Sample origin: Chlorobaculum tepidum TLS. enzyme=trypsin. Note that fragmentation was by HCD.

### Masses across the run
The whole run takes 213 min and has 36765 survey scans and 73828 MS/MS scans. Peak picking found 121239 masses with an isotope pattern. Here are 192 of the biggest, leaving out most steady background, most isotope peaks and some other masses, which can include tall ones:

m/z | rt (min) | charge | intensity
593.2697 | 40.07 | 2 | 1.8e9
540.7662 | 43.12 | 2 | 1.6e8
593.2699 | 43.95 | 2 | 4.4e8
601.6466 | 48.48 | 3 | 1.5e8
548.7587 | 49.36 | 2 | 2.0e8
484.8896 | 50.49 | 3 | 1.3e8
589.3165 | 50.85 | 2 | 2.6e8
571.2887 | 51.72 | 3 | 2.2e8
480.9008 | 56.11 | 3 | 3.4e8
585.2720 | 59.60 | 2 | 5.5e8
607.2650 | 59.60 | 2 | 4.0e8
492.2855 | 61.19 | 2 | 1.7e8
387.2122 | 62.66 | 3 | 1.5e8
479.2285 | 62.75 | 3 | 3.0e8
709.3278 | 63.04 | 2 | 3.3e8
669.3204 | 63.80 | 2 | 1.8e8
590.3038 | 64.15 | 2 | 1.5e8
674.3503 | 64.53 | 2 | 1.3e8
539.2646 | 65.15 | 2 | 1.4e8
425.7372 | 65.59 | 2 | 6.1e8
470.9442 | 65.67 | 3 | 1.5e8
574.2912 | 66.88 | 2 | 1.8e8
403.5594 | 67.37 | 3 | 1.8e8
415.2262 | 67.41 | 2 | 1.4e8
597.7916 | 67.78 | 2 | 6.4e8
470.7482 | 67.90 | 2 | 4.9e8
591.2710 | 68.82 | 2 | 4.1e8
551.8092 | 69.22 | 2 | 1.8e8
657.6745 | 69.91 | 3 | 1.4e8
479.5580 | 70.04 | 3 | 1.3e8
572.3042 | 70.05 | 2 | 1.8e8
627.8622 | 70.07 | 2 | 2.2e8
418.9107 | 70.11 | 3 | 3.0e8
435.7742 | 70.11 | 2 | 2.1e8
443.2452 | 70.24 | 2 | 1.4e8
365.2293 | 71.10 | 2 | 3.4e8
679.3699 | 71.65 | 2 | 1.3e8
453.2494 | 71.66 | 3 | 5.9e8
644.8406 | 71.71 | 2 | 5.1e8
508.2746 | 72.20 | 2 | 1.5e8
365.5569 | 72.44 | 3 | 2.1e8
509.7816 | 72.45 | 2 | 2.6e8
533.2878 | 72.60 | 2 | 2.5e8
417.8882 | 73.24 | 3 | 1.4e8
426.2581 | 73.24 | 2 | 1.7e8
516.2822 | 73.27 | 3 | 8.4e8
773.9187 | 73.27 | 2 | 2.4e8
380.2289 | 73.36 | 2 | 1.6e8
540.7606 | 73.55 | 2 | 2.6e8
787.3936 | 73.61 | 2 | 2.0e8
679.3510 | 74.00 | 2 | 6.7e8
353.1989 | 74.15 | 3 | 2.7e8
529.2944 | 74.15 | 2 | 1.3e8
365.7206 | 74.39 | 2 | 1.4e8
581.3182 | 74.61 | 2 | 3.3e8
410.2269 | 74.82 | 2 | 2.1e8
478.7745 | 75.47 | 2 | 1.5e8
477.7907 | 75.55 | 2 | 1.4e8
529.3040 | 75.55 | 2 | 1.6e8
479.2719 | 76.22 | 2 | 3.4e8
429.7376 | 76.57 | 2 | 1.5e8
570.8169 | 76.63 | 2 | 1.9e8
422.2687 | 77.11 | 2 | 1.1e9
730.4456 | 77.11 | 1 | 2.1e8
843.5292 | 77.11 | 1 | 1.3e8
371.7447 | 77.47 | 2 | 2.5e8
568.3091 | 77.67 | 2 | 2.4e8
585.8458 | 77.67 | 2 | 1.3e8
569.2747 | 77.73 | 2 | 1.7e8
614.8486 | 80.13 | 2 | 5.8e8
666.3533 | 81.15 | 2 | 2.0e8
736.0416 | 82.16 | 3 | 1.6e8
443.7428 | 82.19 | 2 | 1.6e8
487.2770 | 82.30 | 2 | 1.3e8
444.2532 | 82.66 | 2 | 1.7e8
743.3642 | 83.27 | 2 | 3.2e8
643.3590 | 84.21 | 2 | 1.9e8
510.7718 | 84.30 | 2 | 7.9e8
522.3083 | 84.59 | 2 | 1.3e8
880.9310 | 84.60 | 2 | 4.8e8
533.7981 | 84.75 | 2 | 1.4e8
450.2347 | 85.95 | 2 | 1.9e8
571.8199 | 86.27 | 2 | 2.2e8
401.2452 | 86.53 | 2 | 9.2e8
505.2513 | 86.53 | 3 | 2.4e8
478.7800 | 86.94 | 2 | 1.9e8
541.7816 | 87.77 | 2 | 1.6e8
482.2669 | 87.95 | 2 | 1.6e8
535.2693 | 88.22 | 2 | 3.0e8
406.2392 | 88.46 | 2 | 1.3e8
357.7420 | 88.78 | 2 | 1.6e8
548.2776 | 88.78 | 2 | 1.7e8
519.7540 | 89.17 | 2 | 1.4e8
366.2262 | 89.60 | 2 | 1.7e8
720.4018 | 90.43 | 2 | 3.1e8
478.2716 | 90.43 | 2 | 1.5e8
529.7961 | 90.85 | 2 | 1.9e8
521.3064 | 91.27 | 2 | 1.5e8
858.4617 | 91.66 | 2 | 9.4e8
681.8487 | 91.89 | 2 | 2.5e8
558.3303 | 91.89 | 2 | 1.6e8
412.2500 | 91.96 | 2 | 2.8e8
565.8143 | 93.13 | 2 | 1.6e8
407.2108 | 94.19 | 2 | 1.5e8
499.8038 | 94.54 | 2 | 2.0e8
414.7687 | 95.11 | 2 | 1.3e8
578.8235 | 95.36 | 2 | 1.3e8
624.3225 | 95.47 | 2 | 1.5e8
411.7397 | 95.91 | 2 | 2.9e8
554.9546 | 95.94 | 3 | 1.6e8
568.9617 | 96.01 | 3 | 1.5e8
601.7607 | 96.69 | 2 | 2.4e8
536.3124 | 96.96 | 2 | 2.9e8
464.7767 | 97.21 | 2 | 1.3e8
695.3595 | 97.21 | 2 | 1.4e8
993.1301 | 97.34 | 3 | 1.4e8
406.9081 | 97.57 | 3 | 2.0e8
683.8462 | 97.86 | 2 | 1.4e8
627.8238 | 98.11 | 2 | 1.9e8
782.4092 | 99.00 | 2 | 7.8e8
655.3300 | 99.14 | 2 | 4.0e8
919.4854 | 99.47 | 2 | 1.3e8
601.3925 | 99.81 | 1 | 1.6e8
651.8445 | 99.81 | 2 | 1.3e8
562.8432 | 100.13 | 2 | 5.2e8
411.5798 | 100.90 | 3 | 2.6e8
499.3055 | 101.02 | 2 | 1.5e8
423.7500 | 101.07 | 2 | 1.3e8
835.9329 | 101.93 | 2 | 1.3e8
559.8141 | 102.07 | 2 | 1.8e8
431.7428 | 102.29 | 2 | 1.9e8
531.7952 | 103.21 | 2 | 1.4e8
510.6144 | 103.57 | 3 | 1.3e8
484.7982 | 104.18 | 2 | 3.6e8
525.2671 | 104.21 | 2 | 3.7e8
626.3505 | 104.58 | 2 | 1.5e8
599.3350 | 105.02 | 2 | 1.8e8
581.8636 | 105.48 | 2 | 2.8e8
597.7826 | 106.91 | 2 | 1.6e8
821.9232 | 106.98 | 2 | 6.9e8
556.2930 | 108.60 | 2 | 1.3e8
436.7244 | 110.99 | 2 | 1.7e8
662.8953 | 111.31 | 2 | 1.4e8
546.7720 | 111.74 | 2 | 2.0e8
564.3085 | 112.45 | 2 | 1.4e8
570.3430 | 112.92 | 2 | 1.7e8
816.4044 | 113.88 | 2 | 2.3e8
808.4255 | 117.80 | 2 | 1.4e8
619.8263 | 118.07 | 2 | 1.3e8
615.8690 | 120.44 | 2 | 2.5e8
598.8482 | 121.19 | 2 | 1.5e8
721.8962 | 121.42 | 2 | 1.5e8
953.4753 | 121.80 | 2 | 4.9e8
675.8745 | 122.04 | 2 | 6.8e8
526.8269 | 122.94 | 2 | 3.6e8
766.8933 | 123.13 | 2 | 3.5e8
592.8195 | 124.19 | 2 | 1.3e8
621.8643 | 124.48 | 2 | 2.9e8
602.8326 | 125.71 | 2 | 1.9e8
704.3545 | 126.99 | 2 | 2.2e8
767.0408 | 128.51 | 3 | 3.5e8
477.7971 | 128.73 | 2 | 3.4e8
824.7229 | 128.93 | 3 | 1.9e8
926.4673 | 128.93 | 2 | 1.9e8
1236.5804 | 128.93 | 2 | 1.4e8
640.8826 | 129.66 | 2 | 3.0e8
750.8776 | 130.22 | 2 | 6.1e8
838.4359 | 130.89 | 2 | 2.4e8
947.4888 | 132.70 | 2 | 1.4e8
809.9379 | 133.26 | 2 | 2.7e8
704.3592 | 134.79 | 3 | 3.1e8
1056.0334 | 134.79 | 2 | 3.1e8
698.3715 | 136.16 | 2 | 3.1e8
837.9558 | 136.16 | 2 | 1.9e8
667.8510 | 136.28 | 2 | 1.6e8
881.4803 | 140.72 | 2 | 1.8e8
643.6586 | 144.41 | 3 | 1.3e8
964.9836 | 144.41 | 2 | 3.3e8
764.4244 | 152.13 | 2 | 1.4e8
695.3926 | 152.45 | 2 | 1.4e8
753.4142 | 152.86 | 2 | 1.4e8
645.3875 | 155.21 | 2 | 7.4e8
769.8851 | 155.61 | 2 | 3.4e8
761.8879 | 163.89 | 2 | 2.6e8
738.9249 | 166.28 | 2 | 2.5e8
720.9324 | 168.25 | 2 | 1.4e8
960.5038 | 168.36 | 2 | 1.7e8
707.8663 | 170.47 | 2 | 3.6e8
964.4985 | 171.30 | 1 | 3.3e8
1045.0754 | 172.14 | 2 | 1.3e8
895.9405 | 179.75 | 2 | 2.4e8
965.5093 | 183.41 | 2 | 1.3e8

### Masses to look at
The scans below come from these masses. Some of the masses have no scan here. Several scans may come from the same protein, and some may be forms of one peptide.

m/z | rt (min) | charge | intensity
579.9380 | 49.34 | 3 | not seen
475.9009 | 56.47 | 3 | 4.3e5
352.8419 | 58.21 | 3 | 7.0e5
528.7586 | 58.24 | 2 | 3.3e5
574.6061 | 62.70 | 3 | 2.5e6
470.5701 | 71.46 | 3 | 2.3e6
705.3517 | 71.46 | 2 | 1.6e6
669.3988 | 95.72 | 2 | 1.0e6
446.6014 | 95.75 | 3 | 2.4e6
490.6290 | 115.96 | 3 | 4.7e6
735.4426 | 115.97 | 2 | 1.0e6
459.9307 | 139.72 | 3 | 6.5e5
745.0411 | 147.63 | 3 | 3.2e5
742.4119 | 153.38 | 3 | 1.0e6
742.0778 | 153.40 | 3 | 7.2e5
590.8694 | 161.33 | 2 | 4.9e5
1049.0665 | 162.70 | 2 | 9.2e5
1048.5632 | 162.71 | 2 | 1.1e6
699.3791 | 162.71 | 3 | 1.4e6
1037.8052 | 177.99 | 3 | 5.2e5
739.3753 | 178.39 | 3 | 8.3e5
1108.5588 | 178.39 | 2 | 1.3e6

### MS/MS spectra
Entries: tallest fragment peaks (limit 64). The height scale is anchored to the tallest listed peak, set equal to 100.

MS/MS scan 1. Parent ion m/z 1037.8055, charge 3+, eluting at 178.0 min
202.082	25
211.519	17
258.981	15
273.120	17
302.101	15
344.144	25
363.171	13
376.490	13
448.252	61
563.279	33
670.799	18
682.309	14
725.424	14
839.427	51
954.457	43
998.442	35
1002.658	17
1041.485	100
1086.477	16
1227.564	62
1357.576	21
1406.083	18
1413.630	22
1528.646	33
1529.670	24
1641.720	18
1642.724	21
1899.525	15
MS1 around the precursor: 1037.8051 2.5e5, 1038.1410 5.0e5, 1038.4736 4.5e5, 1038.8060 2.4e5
Interpreted peaks:
448.25	y4
563.28	y5
839.43	y7
954.46	y8
1041.49	y9
1227.56	y10
1413.63	y12
1528.65	y13
202.08	b2
273.12	b3
1357.58	b13
302.10	int. DDA
344.14	int. LDD
ID: NSASPENLEETNALLDDAWSDYLDSVSR, probable
From: Protease IV (sppA, Q8KBY8)

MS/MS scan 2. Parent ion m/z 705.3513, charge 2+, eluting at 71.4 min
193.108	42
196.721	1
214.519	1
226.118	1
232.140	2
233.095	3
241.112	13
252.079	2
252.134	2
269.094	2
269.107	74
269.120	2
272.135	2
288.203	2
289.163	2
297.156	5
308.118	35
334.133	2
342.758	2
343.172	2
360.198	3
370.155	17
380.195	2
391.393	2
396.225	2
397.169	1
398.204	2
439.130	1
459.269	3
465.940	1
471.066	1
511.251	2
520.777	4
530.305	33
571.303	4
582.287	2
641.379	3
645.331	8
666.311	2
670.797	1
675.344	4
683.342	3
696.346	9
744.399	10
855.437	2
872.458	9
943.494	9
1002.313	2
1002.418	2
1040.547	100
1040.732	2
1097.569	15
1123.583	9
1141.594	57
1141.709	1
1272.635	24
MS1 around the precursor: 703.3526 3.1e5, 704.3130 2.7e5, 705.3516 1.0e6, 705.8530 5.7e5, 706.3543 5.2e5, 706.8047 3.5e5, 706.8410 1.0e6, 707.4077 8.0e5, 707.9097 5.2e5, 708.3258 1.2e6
Interpreted peaks:
232.14	y2
289.16	y3
360.20	y4
459.27	y5
530.31	y6
645.33	y7
744.40	y8
872.46	y9
943.49	y10
1040.55	y11
520.78	y11^2
1141.59	y12
571.30	y12^2
1272.64	y13
269.11	b2
370.16	b3
272.14	y3-NH3
343.17	y4-NH3
855.44	y9-NH3
1123.58	y12-H2O
241.11	a2
696.35	p-H2O^2
233.10	int. MT
297.16	int. PAQ
396.23	int. PAQV
398.20	int. TPAQ
511.25	int. PAQVD
582.29	int. PAQVDA
ID: HMTPAQVDAVAGGR, secure
From: Protease IV (sppA, Q8KBY8)

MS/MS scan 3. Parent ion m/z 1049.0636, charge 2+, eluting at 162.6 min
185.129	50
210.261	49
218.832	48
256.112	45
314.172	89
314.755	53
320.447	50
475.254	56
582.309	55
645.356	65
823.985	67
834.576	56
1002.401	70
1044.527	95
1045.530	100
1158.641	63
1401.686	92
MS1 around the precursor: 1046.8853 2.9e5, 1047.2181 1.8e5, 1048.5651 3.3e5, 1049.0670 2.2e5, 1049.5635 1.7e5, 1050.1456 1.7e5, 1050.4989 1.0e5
Interpreted peaks:
475.25	y4
645.36	y6
1044.53	y11
185.13	b2
314.17	b3
1045.53	y11 13C
ID: ALEVGLIDQIGGLGDAVQEAK isolated at M+1, uncertain; alternatively ALEVGLIDQ[Deamidated]IGGLGDAVQEAK, uncertain
From: Protease IV (sppA, Q8KBY8)

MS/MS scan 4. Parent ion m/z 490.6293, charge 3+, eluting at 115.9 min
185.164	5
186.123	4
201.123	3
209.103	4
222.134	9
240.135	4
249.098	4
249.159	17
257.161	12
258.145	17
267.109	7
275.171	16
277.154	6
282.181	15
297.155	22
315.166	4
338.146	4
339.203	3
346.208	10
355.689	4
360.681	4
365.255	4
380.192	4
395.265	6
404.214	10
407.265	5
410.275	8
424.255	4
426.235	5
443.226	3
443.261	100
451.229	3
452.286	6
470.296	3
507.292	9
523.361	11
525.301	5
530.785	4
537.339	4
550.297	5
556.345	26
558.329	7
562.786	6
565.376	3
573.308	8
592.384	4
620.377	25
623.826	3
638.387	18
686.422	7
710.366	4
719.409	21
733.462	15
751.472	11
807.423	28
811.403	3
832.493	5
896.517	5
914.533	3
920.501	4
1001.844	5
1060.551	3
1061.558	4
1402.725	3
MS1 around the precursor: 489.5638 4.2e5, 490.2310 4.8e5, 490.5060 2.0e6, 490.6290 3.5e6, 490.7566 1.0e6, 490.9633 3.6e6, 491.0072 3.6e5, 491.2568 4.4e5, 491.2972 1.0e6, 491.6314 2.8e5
Interpreted peaks:
275.17	y2
346.21	y3
443.26	y4
222.13	y4^2
556.35	y5
719.41	y6
832.49	y7
525.30	b5
638.39	b6
751.47	b7
914.53	b8
257.16	y2-H2O
258.15	y2-NH3
426.24	y4-NH3
339.20	b3-H2O
507.29	b5-H2O
620.38	b6-H2O
733.46	b7-H2O
896.52	b8-H2O
201.12	a2
249.16	int. LY-CO
277.15	int. LY
282.18	int. PAL
297.16	int. PAQ
395.27	int. PALL
410.28	int. KPAL
558.33	int. PALLY
ID: EVKPALLYLPAQK, secure
From: Protease IV (sppA, Q8KBY8)
Likely also present: VIEHAVWGM[Oxidation]LPHNNLGR, 4+, precursor 490.51. Ions: b5 550.30, y5 573.31, y6 710.37, y7 807.42, y8 920.50

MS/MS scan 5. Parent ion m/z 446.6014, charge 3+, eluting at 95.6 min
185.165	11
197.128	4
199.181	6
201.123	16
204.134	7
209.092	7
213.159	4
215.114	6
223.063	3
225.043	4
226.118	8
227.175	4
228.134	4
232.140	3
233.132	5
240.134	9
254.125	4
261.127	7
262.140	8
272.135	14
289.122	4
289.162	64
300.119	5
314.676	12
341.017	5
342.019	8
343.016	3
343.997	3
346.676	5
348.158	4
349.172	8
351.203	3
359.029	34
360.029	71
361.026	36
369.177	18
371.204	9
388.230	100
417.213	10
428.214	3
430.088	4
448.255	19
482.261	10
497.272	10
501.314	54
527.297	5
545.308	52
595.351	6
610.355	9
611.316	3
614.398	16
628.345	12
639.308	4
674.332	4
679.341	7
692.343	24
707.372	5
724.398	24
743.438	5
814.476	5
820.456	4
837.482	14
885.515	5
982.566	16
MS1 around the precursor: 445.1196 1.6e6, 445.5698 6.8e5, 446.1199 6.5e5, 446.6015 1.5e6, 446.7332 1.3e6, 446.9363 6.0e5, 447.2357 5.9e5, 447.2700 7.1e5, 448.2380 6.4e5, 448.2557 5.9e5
Interpreted peaks:
232.14	y2
289.16	y3
388.23	y4
501.31	y5
614.40	y6
743.44	y7
814.48	y8
885.52	y9
982.57	y10
228.13	b2
595.35	b6
724.40	b7
837.48	b8
215.11	y2-NH3
272.14	y3-NH3
371.20	y4-NH3
707.37	b7-NH3
820.46	b8-NH3
185.17	int. LV-CO
199.18	int. LL-CO
213.16	int. LV
227.18	int. LL
240.13	int. PAA
369.18	int. PAAE
482.26	int. PAAEL
ID: LNKPAAELLVGGR, secure
From: Protease IV (sppA, Q8KBY8)
Likely also present: SIM[Oxidation]PPFGK, 2+, precursor 446.73. Ions: b2 201.12, y2 204.13, b3 348.16, y3 351.20, y4 448.26, y5 545.31, y6 692.34

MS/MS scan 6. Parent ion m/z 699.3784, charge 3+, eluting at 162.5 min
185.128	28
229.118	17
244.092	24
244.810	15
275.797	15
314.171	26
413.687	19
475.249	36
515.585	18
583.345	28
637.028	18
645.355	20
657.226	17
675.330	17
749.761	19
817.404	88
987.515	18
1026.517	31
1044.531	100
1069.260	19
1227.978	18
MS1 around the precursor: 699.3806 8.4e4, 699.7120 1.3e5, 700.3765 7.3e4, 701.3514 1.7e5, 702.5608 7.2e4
Interpreted peaks:
475.25	y4
645.36	y6
817.40	y8
987.52	y10
1044.53	y11
185.13	b2
314.17	b3
583.35	b6
1026.52	y11-H2O
229.12	int. EV
244.09	int. DQ
ID: ALEVGLIDQIGGLGDAVQEAK, probable
From: Protease IV (sppA, Q8KBY8)

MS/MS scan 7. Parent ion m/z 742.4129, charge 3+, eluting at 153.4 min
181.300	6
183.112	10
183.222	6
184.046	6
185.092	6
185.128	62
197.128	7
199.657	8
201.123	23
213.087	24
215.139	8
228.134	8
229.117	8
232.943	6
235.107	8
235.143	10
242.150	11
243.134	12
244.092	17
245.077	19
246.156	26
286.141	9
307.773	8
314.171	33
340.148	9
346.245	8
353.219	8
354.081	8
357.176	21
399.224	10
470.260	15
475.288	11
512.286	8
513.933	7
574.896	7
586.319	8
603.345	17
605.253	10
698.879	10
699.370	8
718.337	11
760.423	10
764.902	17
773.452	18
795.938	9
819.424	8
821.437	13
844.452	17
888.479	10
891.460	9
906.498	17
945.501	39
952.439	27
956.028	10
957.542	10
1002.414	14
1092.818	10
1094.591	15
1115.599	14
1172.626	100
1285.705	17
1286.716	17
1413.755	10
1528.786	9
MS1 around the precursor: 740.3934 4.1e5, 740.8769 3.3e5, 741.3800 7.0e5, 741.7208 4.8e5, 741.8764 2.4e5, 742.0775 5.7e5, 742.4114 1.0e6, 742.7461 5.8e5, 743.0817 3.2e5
Interpreted peaks:
346.25	y3
475.29	y4
603.35	y5
773.45	y7
888.48	y8
945.50	y9
1115.60	y11
1172.63	y12
1285.71	y13
1413.76	y14
1528.79	y15
764.90	y15^2
821.44	y16^2
906.50	y18^2
956.03	y19^2
185.13	b2
314.17	b3
470.26	b5
586.32	y5-NH3
698.88	y14-NH3^2
201.12	int. EV-CO
215.14	int. LE-CO
228.13	int. VQ
229.12	int. EV
242.15	int. QI
243.13	int. LE
244.09	int. DQ
286.14	int. EVG
357.18	int. IDQ
399.22	int. LEVG
1286.72	y13 13C
ID: ALEVGLIDQIGGLGDAVQEAKK isolated at M+1, secure
From: Protease IV (sppA, Q8KBY8)

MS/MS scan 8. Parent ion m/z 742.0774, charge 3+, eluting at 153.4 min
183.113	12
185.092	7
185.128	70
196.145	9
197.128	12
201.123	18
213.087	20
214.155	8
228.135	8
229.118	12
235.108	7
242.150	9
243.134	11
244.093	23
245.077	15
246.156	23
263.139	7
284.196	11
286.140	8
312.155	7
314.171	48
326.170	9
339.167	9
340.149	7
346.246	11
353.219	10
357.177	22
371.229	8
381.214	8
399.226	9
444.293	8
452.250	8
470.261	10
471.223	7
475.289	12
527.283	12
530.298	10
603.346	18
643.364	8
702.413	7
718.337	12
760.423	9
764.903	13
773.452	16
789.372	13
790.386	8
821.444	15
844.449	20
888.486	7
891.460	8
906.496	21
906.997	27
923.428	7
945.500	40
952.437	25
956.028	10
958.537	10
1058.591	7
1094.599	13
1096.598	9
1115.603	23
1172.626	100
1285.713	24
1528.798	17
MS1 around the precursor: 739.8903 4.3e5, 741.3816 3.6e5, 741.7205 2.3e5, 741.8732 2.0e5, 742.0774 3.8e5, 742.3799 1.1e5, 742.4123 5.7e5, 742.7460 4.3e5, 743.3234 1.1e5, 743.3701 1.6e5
Compared with scan 6, this peptide measures about 128.10 Da heavier. Shared peaks include that scan's b2 and b3. Moved by the same mass: that scan's y4 to 603.35 (y5 here), y6 to 773.45 (y7 here), y8 to 945.50 (y9 here), y10 to 1115.60 (y11 here), y11 to 1172.63 (y12 here).
Interpreted peaks:
346.25	y3
475.29	y4
603.35	y5
702.41	y6
773.45	y7
888.49	y8
945.50	y9
1058.59	y10
1115.60	y11
1172.63	y12
1285.71	y13
643.36	y13^2
1528.80	y15
764.90	y15^2
821.44	y16^2
906.50	y18^2
956.03	y19^2
185.13	b2
314.17	b3
470.26	b5
452.25	b5-H2O
201.12	int. EV-CO
228.14	int. VQ
229.12	int. EV
243.13	int. LE
244.09	int. DQ
284.20	int. GLI
286.14	int. EVG
399.23	int. LEVG
907.00	y18^2 13C
ID: ALEVGLIDQIGGLGDAVQEAKK, secure
From: Protease IV (sppA, Q8KBY8)
Likely also present: QLDEFAPDIVHISTPDIVGR, 3+, precursor 741.38. Ions: b2 242.15, b3 357.18, y4 444.29, y8 844.45, y10 1094.60

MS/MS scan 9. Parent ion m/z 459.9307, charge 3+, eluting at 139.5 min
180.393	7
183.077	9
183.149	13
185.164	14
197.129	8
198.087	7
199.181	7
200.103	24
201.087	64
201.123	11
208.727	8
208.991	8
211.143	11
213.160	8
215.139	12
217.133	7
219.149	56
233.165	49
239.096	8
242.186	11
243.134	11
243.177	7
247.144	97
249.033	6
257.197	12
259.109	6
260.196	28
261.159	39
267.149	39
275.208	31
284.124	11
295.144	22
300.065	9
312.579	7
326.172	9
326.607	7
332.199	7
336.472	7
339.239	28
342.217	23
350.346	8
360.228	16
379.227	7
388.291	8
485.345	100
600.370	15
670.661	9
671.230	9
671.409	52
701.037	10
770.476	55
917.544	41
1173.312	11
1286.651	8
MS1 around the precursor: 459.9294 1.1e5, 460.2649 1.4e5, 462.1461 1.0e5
Interpreted peaks:
275.21	y2
388.29	y3
485.35	y4
243.18	y4^2
600.37	y5
671.41	y6
770.48	y7
917.54	y8
201.09	b2
257.20	y2-H2O
183.08	b2-H2O
284.12	int. ADP
326.17	int. DPL
339.24	int. PLK
ID: AELFFVADPLKK, secure
From: Protease IV (sppA, Q8KBY8)

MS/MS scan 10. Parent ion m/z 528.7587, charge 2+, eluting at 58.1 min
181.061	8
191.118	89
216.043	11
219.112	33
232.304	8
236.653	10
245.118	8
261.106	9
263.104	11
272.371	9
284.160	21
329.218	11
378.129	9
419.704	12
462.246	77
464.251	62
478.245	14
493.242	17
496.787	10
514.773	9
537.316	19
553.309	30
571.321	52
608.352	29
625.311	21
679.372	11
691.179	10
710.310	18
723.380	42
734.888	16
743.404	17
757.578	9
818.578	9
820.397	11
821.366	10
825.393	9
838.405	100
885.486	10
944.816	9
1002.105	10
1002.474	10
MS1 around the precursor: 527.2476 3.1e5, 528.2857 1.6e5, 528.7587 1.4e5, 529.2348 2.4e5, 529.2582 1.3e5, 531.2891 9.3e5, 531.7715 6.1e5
Interpreted peaks:
537.32	y4
608.35	y5
723.38	y6
838.41	y7
419.70	y7^2
493.24	y8^2
219.11	b2
820.40	y7-H2O
191.12	a2
263.10	int. FD
378.13	int. FDD
462.25	int. ASFR
ID: AFDDASFRK, secure
From: Protease IV (sppA, Q8KBY8)

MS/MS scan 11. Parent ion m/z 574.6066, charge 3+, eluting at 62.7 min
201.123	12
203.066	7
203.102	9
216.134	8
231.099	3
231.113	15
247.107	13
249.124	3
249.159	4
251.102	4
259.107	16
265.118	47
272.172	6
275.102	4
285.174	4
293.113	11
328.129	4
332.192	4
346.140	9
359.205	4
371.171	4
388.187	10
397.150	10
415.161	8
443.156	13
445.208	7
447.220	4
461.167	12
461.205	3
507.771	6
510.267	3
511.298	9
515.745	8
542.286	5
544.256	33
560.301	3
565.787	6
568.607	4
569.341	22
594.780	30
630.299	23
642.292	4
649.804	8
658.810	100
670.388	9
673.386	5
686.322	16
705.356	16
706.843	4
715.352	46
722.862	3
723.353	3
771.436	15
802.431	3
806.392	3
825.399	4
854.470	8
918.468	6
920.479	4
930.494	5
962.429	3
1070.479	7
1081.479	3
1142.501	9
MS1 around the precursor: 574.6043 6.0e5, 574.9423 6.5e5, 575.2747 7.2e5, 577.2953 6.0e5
Interpreted peaks:
686.32	y7
515.75	y10^2
544.26	y11^2
594.78	y12^2
630.30	y13^2
658.81	y14^2
715.35	y15^2
293.11	b2
825.40	y8-NH3
1070.48	y11-NH3
649.80	y14-H2O^2
706.84	y15-NH3^2
275.10	b2-H2O
388.19	b3-H2O
445.21	b4-H2O
265.12	a2
568.61	p-H2O^3
ID: EYLGATGGMRPQGGGDR, secure
From: Protease IV (sppA, Q8KBY8)
Likely also present: TEM[Oxidation]TTPLSPR, 2+, precursor 574.78. Ions: b2 231.10, y2 272.17, y3 359.21, y5 569.34, y6 670.39, y7 771.44, y8 918.47

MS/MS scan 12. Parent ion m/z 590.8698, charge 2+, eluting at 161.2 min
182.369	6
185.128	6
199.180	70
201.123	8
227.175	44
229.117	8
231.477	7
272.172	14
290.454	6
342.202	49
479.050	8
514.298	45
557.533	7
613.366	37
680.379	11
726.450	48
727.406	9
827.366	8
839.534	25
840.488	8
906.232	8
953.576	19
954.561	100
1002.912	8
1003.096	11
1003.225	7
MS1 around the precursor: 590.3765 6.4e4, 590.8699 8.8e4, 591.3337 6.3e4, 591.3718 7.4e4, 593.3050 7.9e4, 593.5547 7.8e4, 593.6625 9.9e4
Interpreted peaks:
514.30	y4
613.37	y5
726.45	y6
839.53	y7
954.56	y8
227.18	b2
342.20	b3
199.18	a2
201.12	int. ID-CO
229.12	int. ID
ID: IIDLLVPLER, secure
From: ATP synthase subunit beta 1 (atpD1, Q8KDL4)

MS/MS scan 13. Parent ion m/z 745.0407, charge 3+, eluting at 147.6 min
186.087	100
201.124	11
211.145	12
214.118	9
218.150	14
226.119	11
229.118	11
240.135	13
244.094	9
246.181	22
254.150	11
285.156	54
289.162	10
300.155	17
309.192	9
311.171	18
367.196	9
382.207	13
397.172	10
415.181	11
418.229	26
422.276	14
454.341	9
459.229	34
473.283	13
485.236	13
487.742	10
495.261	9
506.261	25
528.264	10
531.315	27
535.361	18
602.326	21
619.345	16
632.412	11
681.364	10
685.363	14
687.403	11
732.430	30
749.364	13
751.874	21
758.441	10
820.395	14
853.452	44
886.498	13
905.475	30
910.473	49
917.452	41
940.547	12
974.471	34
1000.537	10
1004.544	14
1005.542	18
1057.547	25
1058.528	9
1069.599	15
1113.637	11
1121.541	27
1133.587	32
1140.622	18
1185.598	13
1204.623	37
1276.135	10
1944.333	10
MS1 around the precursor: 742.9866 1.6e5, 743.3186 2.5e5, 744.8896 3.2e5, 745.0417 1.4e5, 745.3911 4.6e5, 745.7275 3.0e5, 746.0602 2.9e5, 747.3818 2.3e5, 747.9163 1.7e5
Interpreted peaks:
218.15	y2
687.40	y6
229.12	b2
201.12	a2
ID: IDSPGGDALAASTM[Oxidation]LELLNEAK isolated at M+1, uncertain
From: Protease IV (sppA, Q8KBY8), if the peptide is right

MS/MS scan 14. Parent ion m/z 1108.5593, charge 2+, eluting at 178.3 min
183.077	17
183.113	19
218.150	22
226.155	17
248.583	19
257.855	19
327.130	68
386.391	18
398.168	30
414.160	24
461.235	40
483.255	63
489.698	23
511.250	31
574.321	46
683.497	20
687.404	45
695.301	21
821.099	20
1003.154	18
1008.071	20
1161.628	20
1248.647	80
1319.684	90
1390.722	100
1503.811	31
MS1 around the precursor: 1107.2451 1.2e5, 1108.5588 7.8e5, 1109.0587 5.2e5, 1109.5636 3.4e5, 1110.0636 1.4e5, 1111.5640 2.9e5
Interpreted peaks:
218.15	y2
461.24	y4
574.32	y5
687.40	y6
1161.63	y10
1248.65	y11
1319.68	y12
1390.72	y13
1503.81	y14
695.30	b8-H2O
327.13	int. PGGD
398.17	int. PGGDA
511.25	int. PGGDAL
ID: IDSPGGDALAASTMLELLNEAK, probable
From: Protease IV (sppA, Q8KBY8)

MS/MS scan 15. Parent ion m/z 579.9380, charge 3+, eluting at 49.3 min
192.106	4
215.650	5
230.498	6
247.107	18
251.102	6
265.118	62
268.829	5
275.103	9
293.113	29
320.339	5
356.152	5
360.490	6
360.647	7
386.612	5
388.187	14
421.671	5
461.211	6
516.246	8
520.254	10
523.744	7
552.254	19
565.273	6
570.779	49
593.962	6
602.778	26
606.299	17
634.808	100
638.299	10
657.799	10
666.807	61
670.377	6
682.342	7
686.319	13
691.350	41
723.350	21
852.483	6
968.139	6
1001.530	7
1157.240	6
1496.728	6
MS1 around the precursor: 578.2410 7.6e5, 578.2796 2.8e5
Relative to scan 11, the neutral mass is about 15.99 Da heavier. The peaks in common include that scan's b2 and y7. Shifted by that mass, divided by the ion's charge: that scan's y10^2 to 523.74, y11^2 to 552.25, y12^2 to 602.78, y13^2 to 638.30, y14^2 to 666.81.
Interpreted peaks:
461.21	y5
686.32	y7
523.74	y10^2
552.25	y11^2
602.78	y12^2
638.30	y13^2
666.81	y14^2
723.35	y15^2
293.11	b2
520.25	y11-CH4SO^2
570.78	y12-CH4SO^2
606.30	y13-CH4SO^2
634.81	y14-CH4SO^2
657.80	y14-H2O^2
691.35	y15-CH4SO^2
275.10	b2-H2O
388.19	b3-H2O
516.25	b5-H2O
265.12	a2
ID: EYLGATGGM[Oxidation]RPQGGGDR, secure
From: Protease IV (sppA, Q8KBY8)

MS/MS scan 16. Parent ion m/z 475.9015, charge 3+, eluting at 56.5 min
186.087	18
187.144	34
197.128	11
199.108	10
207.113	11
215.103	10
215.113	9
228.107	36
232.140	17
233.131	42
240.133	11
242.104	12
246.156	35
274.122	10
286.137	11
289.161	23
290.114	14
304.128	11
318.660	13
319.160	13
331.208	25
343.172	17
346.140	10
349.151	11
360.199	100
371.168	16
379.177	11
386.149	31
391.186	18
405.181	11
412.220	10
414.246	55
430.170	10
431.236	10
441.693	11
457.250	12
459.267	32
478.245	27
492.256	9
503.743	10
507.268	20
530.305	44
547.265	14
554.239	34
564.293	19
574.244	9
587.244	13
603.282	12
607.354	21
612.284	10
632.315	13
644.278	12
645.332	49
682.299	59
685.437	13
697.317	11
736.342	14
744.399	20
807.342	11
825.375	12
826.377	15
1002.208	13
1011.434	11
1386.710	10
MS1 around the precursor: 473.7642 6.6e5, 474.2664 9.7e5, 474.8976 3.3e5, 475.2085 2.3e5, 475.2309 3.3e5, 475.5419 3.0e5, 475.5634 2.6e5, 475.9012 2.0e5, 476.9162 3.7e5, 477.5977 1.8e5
Relative to scan 2, this peptide measures about 15.99 Da heavier. Recurring here: scan 2's y2, y3, y4, y5, y6, y7 and y8. Moved by the same mass: scan 2's b3 to 386.15.
Interpreted peaks:
232.14	y2
289.16	y3
360.20	y4
459.27	y5
530.31	y6
645.33	y7
744.40	y8
386.15	b3
242.10	b4^2
554.24	b5
682.30	b6
391.19	b7^2
215.11	y2-NH3
343.17	y4-NH3
186.09	int. AGG
286.14	int. VDA
346.14	int. M[Oxidation]TP
ID: HM[Oxidation]TPAQVDAVAGGR, secure
From: Protease IV (sppA, Q8KBY8)

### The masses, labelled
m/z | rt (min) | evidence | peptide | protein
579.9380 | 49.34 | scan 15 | EYLGATGGM[Oxidation]RPQGGGDR | sppA
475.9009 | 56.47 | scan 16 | HM[Oxidation]TPAQVDAVAGGR | sppA
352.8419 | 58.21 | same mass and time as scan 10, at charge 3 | AFDDASFRK | sppA
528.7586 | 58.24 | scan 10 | AFDDASFRK | sppA
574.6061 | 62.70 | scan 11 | EYLGATGGMRPQGGGDR | sppA
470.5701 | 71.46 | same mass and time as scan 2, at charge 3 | HMTPAQVDAVAGGR | sppA
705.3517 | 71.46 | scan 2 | HMTPAQVDAVAGGR | sppA
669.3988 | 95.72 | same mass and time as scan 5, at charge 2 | LNKPAAELLVGGR | sppA
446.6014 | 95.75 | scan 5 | LNKPAAELLVGGR | sppA
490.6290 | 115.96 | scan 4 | EVKPALLYLPAQK | sppA
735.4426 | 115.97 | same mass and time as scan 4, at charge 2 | EVKPALLYLPAQK | sppA
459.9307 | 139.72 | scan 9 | AELFFVADPLKK | sppA
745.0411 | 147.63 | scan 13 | IDSPGGDALAASTM[Oxidation]LELLNEAK isolated at M+1 (uncertain) | sppA, if the peptide is right
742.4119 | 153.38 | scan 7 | ALEVGLIDQIGGLGDAVQEAKK isolated at M+1 | sppA
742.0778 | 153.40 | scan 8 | ALEVGLIDQIGGLGDAVQEAKK | sppA
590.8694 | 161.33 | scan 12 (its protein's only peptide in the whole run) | IIDLLVPLER | atpD1 (rests on one peptide)
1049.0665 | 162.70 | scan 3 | ALEVGLIDQIGGLGDAVQEAK isolated at M+1 (uncertain) | sppA
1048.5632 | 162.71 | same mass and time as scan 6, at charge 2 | ALEVGLIDQIGGLGDAVQEAK | sppA
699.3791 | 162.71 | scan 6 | ALEVGLIDQIGGLGDAVQEAK | sppA
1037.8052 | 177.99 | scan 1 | NSASPENLEETNALLDDAWSDYLDSVSR | sppA
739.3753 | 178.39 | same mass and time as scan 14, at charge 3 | IDSPGGDALAASTMLELLNEAK | sppA
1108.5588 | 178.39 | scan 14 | IDSPGGDALAASTMLELLNEAK | sppA

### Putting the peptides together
- Scans 1, 2, 3, 4, 5, 6, 7, 8, 9, 10, 11, 14, 15 and 16: 10 peptides of Protease IV (sppA, Q8KBY8). These scans cover residues 162-173, 196-223, 270-299, 348-369, 444-452, 473-486, 493-514 and 521-533 of its 597 residues. Scan 13 may belong here too.